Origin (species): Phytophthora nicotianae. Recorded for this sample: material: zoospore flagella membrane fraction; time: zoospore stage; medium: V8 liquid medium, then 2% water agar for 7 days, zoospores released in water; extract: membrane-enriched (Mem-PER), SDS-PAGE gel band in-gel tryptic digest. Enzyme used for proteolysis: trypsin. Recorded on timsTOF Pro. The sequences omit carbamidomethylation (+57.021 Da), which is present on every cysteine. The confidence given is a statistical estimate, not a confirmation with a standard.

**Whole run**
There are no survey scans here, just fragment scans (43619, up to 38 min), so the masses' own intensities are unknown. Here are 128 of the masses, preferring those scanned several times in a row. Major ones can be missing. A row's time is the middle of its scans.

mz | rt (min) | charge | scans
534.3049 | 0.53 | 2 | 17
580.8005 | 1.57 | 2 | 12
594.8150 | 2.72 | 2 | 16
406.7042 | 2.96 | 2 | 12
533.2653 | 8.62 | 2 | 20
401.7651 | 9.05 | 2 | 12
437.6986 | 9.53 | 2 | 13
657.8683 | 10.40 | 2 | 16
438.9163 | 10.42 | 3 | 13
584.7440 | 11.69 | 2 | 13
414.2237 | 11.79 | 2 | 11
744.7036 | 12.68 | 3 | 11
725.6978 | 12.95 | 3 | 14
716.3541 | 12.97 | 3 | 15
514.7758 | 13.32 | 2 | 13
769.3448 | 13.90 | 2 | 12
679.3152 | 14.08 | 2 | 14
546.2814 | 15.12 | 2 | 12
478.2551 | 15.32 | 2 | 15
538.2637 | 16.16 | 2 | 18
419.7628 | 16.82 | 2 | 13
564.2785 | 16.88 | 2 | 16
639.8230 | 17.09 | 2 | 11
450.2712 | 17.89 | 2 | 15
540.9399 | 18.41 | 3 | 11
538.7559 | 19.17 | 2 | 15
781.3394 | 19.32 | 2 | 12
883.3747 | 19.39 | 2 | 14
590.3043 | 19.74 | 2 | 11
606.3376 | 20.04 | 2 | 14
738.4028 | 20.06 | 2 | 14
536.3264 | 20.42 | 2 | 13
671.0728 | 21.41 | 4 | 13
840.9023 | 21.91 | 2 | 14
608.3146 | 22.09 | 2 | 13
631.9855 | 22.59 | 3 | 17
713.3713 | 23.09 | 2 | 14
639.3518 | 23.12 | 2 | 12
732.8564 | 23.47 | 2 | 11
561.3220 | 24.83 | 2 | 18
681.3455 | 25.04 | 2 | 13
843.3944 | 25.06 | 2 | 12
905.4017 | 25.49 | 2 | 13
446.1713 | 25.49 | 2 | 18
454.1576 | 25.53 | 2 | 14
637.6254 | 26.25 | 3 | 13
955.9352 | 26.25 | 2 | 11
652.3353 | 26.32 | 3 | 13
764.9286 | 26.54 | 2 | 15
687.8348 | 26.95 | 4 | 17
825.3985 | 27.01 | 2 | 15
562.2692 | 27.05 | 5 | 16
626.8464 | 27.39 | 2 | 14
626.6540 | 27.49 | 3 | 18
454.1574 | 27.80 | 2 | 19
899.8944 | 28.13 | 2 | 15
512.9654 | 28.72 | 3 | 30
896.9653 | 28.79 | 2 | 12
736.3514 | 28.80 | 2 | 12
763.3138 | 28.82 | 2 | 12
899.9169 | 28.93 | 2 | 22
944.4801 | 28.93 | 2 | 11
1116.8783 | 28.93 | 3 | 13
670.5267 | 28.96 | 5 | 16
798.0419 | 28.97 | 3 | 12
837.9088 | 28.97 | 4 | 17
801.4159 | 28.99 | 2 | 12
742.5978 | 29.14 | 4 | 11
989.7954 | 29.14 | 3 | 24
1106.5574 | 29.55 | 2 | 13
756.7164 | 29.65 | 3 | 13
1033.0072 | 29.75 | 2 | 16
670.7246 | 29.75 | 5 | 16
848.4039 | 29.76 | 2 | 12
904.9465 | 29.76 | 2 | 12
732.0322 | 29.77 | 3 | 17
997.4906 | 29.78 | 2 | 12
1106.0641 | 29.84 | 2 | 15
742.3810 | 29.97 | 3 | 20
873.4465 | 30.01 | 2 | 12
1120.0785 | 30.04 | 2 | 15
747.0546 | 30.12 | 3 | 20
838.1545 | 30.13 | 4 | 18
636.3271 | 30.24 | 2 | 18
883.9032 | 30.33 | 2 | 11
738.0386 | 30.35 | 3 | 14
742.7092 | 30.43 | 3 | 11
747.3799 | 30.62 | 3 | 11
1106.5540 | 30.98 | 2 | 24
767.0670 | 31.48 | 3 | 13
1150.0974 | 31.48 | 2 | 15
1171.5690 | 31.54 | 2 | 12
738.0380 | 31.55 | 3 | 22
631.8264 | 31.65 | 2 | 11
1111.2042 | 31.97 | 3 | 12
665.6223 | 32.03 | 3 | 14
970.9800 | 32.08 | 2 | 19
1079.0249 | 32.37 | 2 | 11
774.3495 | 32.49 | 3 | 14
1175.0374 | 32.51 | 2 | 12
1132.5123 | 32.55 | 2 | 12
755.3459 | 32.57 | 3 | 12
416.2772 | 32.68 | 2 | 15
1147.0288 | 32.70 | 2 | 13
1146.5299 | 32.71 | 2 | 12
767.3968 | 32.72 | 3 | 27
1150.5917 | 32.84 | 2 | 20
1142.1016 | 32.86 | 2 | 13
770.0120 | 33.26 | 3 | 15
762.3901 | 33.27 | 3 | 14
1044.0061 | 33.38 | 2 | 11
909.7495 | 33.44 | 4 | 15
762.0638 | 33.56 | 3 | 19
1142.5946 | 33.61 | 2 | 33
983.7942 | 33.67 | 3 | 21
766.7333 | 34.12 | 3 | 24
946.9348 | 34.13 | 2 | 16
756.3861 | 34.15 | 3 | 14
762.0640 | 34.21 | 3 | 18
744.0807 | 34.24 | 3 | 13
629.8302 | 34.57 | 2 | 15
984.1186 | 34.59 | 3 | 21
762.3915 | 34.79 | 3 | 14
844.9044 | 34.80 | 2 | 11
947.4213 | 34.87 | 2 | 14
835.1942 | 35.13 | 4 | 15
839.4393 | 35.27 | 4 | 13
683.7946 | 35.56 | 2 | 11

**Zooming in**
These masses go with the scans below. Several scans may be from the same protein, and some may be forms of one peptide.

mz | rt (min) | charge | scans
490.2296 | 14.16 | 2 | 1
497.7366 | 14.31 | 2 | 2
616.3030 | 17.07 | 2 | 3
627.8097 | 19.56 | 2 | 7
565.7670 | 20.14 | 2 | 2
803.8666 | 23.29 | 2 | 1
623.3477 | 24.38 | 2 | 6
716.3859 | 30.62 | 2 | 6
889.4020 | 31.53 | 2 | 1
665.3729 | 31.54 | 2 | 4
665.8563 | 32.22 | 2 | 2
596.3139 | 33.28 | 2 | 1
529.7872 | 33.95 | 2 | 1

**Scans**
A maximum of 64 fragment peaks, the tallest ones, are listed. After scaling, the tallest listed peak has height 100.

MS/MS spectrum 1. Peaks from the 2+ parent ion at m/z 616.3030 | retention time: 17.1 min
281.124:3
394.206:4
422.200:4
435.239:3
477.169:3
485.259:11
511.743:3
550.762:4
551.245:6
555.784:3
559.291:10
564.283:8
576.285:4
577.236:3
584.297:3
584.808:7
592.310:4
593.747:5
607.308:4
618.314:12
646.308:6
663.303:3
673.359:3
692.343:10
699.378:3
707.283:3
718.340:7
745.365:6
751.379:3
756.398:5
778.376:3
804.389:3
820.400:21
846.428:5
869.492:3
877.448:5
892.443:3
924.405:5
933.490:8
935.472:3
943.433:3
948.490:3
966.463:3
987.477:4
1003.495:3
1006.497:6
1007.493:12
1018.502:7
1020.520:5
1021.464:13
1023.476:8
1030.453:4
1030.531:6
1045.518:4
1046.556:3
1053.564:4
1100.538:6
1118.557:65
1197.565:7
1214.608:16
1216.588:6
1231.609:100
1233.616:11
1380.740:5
Candidates, best first: no peptide assigned

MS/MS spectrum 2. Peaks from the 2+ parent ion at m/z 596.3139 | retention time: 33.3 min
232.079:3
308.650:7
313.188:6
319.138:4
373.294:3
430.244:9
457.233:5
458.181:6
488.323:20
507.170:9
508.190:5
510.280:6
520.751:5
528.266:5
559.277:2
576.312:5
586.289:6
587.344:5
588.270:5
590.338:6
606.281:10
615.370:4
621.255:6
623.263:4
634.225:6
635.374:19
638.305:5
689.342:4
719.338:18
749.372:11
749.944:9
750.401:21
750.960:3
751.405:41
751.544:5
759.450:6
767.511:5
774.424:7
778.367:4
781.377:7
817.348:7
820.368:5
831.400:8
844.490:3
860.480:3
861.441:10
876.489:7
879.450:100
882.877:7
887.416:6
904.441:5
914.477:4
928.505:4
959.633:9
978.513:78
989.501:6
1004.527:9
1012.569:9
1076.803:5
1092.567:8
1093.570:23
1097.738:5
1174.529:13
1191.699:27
Candidates, best first:
* VNVEDFDLLK, 98%
Protein: non-specific serine/threonine protein kinase (L914_17643, W2MIY3)
Fragment ions: y7 at 879.450, y8 at 978.513, y6 at 750.401, y5 at 635.374, y7-18 at 861.441, int EDFD at 507.170, y9 at 1092.567, b3 at 313.188

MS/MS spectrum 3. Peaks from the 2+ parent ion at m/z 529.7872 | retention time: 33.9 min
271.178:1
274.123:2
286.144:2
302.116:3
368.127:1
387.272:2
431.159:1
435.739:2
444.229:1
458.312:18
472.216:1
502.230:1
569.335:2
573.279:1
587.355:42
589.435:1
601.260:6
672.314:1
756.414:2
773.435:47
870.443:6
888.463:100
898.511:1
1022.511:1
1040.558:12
Candidates, best first:
* GIDWEAVLR, 99%
Protein: non-specific serine/threonine protein kinase (L914_17643, W2MIY3)
Fragment ions: y7 at 888.463, y6 at 773.435, y5 at 587.355, y4 at 458.312, b5 at 601.260, y7-18 at 870.443, int DW at 302.116, y6-17 at 756.414, y3 at 387.272, y5-18 at 569.335, b3 at 286.144, b4 at 472.216, b6 at 672.314, int DWE at 431.159, a4 at 444.229, y2-17 at 271.178

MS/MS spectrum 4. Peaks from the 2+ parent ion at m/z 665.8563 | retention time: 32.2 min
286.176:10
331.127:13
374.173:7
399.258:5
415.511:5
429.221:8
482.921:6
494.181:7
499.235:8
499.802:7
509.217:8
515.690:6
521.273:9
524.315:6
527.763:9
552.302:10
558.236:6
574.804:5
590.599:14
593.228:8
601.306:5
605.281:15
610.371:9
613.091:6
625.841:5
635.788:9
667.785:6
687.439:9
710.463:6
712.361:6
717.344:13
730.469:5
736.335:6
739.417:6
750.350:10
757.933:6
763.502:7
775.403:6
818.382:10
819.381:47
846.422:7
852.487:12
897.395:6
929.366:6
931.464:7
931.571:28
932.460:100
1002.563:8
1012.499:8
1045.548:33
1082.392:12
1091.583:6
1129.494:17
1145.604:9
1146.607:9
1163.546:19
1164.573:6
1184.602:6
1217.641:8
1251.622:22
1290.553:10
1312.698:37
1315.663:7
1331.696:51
Candidates, best first:
* IATIIDVVDEN[+0.9840]K, 95%
Protein: 60S ribosomal protein L14-2 (AM587_10013705, W2FP08)
Fragment ions: y8 at 932.460, y7 at 819.381, y9 at 1045.548, y5 at 605.281, b3 at 286.176, y10 at 1146.607, y11 at 1217.641, b11 at 1184.602, b4 at 399.258

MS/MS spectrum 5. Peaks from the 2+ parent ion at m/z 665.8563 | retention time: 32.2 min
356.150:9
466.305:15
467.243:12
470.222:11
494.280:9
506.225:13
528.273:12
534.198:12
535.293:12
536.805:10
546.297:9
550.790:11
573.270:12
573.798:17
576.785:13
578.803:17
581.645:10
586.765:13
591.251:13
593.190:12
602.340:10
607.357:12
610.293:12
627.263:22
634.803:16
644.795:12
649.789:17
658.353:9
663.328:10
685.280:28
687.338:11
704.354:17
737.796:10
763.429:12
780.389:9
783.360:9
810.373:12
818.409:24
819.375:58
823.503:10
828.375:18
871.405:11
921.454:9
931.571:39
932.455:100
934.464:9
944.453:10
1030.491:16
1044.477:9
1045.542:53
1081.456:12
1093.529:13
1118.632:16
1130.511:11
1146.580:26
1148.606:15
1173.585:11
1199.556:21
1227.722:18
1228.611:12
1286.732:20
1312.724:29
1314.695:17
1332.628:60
The same precursor as scan 4 and at about the same time. Recurring here: that scan's y7, y8 and y9.
Candidates, best first:
* IATIIDVVDEN[+0.9840]K, 65%
* none of these, 35%
Protein: 60S ribosomal protein L14-2 (AM587_10013705, W2FP08), if the peptide is right
Fragment ions: y8 at 932.455, y7 at 819.375, y9 at 1045.542, y10 at 1146.580, y10^2+ at 573.798, y6 at 704.354

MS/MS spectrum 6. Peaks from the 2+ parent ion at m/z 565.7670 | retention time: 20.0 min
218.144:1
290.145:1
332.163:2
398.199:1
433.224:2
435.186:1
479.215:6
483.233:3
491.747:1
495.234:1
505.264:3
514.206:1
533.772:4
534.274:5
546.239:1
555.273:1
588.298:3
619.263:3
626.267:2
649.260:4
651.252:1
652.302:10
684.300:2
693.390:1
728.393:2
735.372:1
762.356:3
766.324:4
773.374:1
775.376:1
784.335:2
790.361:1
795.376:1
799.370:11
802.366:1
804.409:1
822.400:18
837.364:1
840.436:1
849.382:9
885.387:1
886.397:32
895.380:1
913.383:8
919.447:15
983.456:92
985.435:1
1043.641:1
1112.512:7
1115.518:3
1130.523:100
Candidates, best first:
* FPSFM[+15.9949]SAEAK, 99%
Protein: non-specific serine/threonine protein kinase (L914_17643, W2MIY3)
Fragment ions: prec at 1130.523, y9 at 983.456, y8 at 886.397, y8-64 at 822.400, y7 at 799.370, y6 at 652.302, b8-64 at 849.382, b8 at 913.383, b7-18 at 766.324, y9-18^2+ at 483.233, y5 at 505.264, y6-64 at 588.298, b3 at 332.163, b5 at 626.267, b7 at 784.335, y8-17^2+ at 435.186, a8 at 885.387, b8-18 at 895.380, y7-64 at 735.372

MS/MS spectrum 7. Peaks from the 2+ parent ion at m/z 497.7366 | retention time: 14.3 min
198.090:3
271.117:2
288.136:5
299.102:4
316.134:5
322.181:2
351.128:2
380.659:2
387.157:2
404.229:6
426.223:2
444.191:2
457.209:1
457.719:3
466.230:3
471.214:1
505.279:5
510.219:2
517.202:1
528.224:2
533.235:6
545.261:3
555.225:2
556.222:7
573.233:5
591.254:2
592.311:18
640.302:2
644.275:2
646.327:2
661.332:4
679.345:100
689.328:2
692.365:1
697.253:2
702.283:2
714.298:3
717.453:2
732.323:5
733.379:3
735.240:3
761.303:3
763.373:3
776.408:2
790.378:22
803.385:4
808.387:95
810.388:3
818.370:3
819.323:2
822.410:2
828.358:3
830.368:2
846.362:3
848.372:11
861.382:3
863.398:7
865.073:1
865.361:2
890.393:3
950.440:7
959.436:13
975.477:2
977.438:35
Candidates, best first:
* WESSTWAK, 99%
Protein: 60S ribosomal protein L14-2 (AM587_10013705, W2FP08)
Fragment ions: y6 at 679.345, y7 at 808.387, y7-18 at 790.378, y5 at 592.311, y3 at 404.229, b2 at 316.134, b5-18 at 573.233, y4 at 505.279, a2 at 288.136, y6-18 at 661.332

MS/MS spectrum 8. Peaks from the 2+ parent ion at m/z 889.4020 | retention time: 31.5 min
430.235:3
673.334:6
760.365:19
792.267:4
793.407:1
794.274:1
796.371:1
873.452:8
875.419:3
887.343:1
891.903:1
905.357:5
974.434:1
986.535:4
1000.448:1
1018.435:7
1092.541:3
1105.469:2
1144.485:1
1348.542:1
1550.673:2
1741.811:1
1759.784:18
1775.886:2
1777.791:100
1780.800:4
Candidates, best first: no confident match

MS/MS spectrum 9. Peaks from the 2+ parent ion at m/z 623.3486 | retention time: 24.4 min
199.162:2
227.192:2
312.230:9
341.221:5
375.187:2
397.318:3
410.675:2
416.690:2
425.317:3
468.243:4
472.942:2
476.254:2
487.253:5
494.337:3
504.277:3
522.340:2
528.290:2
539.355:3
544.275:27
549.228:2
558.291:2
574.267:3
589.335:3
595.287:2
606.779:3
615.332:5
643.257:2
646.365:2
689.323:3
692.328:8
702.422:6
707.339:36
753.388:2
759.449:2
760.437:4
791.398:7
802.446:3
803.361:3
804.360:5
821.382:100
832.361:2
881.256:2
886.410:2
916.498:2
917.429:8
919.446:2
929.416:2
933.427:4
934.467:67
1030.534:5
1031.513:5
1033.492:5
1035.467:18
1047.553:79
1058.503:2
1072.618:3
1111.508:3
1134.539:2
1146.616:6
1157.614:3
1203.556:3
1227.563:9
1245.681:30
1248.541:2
Candidates, best first:
* VVLINYGPDAGK, 99%
Protein: 60S ribosomal protein L14-2 (AM587_10013705, W2FP08)
Fragment ions: y8 at 821.382, y10 at 1047.553, y9 at 934.467, y7 at 707.339, prec at 1245.681, y6 at 544.275, b3 at 312.230, b6 at 702.422, y11 at 1146.616, y5 at 487.253, y8-17 at 804.360, y10-17 at 1030.534, int LIN at 341.221, b4 at 425.317, y7-18 at 689.323, b5 at 539.355, a4 at 397.318, b7 at 759.449

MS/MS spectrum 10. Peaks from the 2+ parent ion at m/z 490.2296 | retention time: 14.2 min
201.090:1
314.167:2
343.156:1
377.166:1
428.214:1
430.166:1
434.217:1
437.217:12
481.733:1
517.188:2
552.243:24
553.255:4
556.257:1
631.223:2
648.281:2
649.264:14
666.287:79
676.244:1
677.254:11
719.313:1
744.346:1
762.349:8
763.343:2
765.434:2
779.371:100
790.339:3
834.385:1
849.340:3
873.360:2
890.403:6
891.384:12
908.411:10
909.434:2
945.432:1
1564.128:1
Candidates, best first:
* AELNDFDR, 99%
Protein: 60S ribosomal protein L14-2 (AM587_10013705, W2FP08)
Fragment ions: y6 at 779.371, y5 at 666.287, y4 at 552.243, y5-17 at 649.264, y3 at 437.217, y7-17 at 891.384, y7 at 908.411, y6-17 at 762.349, y7-18 at 890.403, b3 at 314.167, y5-18 at 648.281, b4 at 428.214, b2 at 201.090

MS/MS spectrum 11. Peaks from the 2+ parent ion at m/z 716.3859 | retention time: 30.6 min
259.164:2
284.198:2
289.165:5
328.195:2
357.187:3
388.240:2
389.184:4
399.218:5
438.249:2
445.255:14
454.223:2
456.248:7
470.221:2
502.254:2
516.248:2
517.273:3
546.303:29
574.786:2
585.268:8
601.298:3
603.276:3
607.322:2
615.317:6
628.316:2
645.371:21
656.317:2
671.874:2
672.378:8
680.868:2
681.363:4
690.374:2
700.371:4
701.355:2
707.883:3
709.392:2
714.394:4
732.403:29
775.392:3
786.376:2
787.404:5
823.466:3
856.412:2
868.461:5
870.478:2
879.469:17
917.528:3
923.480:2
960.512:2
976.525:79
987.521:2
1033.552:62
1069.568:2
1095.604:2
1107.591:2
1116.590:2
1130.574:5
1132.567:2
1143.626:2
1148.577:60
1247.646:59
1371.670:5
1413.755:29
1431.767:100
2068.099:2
Candidates, best first:
* ALVDGPFSVTGVNR, 99%
Protein: 60S ribosomal protein L14-2 (AM587_10013705, W2FP08)
Fragment ions: prec at 1431.767, y9 at 976.525, y10 at 1033.552, y11 at 1148.577, y12 at 1247.646, y5 at 546.303, y7 at 732.403, y6 at 645.371, y8 at 879.469, y4 at 445.255, a7 at 672.378, b5 at 456.248, y12-18^2+ at 615.317, b8 at 787.404, y2 at 289.165, y11-18 at 1130.574, b9-18 at 868.461, int GPFS at 389.184, b7 at 700.371, y7-18 at 714.394, y10^2+ at 517.273, y13^2+ at 680.868, y11^2+ at 574.786, b3 at 284.198, b10 at 987.521

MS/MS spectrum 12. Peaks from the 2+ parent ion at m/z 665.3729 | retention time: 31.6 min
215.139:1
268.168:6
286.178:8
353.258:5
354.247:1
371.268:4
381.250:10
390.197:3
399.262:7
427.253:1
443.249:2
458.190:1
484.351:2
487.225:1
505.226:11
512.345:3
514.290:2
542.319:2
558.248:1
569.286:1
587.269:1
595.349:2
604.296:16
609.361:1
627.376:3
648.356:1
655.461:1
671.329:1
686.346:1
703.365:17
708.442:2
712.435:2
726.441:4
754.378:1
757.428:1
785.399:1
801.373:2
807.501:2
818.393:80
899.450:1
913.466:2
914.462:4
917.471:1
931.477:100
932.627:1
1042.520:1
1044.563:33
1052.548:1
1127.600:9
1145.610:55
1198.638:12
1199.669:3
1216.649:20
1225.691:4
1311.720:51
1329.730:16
Relative to scan 4, the neutral mass is about 0.97 Da lighter. Shared peaks include that scan's b3 and b4. Moved by the same mass: scan 4's y8 to 931.477, y9 to 1044.563, y11 to 1216.649.
Candidates, best first:
* IATIIDVVDENK, 99%
Protein: 60S ribosomal protein L14-2 (AM587_10013705, W2FP08)
Fragment ions: y8 at 931.477, y7 at 818.393, y10 at 1145.610, y9 at 1044.563, y11 at 1216.649, y6 at 703.365, y5 at 604.296, prec at 1329.730, y11-18 at 1198.638, y4 at 505.226, b4-18 at 381.250, y10-18 at 1127.600, b3 at 286.178, b4 at 399.262, b3-18 at 268.168, a4 at 371.268, b7 at 726.441, b5 at 512.345, b6 at 627.376, y3 at 390.197, int TIID at 443.249, a5 at 484.351, b8-18 at 807.501, y8-18 at 913.466, y7-17 at 801.373, y5-17 at 587.269, b6-18 at 609.361, int VDEN at 458.190, int TI at 215.139

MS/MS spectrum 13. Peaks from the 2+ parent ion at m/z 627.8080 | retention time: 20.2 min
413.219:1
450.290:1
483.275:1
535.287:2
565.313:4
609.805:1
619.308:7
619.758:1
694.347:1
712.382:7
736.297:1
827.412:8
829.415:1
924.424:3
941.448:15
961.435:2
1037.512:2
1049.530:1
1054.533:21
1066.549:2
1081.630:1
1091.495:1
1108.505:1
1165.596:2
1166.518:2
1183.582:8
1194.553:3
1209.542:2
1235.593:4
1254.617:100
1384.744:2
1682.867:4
Against scan 10, this peptide measures about 275.16 Da heavier. Shifted by that mass: that scan's y3 to 712.382 (y5 here), y4 to 827.412 (y6 here), y5 to 941.448 (y7 here), y6 to 1054.533 (y8 here), y7 to 1183.582 (y9 here).
Candidates, best first:
* AELNDFDRFK, 99%
Protein: 60S ribosomal protein L14-2 (AM587_10013705, W2FP08)
Fragment ions: prec at 1254.617, y8 at 1054.533, y7 at 941.448, y6 at 827.412, y9 at 1183.582, prec-17^2+ at 619.308, y5 at 712.382, y4 at 565.313, y7-17 at 924.424, y8-17 at 1037.512, b8 at 961.435, y3 at 450.290, b9 at 1108.505, b9-17 at 1091.495

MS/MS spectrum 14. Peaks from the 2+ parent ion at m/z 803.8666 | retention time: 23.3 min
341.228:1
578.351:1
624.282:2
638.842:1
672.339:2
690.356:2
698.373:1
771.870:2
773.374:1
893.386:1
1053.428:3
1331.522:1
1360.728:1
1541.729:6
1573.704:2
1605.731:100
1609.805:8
Candidates, best first: no confident match

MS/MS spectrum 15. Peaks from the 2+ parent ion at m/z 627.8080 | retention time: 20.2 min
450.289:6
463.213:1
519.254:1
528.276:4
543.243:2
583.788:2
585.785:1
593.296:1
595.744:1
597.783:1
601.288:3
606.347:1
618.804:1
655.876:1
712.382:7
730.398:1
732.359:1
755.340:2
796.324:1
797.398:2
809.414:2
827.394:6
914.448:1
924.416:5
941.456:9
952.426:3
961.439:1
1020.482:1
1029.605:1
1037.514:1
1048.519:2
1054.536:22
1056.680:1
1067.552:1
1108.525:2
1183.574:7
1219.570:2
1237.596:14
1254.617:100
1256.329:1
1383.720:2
The same precursor as scan 13 and at about the same time. The peaks in common include scan 13's b8, b9, y3, y5, y6, y7, y8 and y9.
Candidates, best first:
* AELNDFDRFK, 99%
Protein: 60S ribosomal protein L14-2 (AM587_10013705, W2FP08)
Fragment ions: prec at 1254.617, y8 at 1054.536, y7 at 941.456, y5 at 712.382, y9 at 1183.574, y6 at 827.394, y3 at 450.289, y7-17 at 924.416, y9-17^2+ at 583.788, b9 at 1108.525, b5 at 543.243, y8-17^2+ at 519.254, prec-18^2+ at 618.804, b8 at 961.439, y8-17 at 1037.514

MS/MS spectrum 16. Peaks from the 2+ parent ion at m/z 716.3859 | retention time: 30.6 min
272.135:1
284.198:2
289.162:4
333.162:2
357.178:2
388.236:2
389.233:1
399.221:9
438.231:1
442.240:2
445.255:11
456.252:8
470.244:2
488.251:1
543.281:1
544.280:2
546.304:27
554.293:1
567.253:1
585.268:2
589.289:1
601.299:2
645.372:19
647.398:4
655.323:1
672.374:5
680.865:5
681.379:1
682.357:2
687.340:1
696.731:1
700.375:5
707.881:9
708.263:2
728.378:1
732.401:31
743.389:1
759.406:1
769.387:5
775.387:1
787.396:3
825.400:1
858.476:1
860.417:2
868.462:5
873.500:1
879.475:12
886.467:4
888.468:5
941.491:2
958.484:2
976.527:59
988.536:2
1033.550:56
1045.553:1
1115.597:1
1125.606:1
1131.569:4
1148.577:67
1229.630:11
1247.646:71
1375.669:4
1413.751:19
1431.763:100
The same precursor as scan 11 and at about the same time. Recurring here: that scan's y6, y7, y8, y9, y10, y11, y12 and y13^2+.
Candidates, best first:
* ALVDGPFSVTGVNR, 99%
Protein: 60S ribosomal protein L14-2 (AM587_10013705, W2FP08)
Fragment ions: prec at 1431.763, y12 at 1247.646, y11 at 1148.577, y9 at 976.527, y10 at 1033.550, y7 at 732.401, y5 at 546.304, y6 at 645.372, y8 at 879.475, y4 at 445.255, y12-18 at 1229.630, b4 at 399.221, prec-17^2+ at 707.881, b5 at 456.252, y13^2+ at 680.865, b7 at 700.375, a7 at 672.374, b9-18 at 868.462, b8-18 at 769.387, y2 at 289.162, b9 at 886.467, y11-17 at 1131.569, b8 at 787.396, y3 at 388.236, b7-18 at 682.357, b3 at 284.198, y2-17 at 272.135, a8 at 759.406, b5-18 at 438.231, b12-18 at 1125.606, a9 at 858.476

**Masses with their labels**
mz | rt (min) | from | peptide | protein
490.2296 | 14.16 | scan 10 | AELNDFDR | 60S ribosomal protein L14-2 (W2FP08)
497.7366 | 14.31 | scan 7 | WESSTWAK | 60S ribosomal protein L14-2 (W2FP08)
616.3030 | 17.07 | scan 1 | not assigned | -
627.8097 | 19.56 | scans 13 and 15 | AELNDFDRFK | 60S ribosomal protein L14-2 (W2FP08)
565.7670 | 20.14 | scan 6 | FPSFM[+15.9949]SAEAK | non-specific serine/threonine protein kinase (W2MIY3)
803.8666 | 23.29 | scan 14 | not assigned | -
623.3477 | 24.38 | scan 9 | VVLINYGPDAGK | 60S ribosomal protein L14-2 (W2FP08)
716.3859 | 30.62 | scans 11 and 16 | ALVDGPFSVTGVNR | 60S ribosomal protein L14-2 (W2FP08)
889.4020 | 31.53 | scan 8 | not assigned | -
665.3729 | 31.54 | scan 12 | IATIIDVVDENK | 60S ribosomal protein L14-2 (W2FP08)
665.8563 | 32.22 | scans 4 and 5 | IATIIDVVDEN[+0.9840]K | 60S ribosomal protein L14-2 (W2FP08)
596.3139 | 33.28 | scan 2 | VNVEDFDLLK | non-specific serine/threonine protein kinase (W2MIY3)
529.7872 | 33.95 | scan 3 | GIDWEAVLR | non-specific serine/threonine protein kinase (W2MIY3)

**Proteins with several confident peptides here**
- Scans 2, 3 and 6: 3 peptides of non-specific serine/threonine protein kinase (L914_17643, W2MIY3). These scans cover residues 105-114, 330-339 and 372-380 of its 446 residues.
- Scans 4, 7, 9, 10, 11, 12, 13, 15 and 16: 6 peptides of 60S ribosomal protein L14-2 (AM587_10013705, W2FP08). These scans cover residues 12-49, 88-95 and 104-113 of its 136 residues. Scan 5 may belong here too.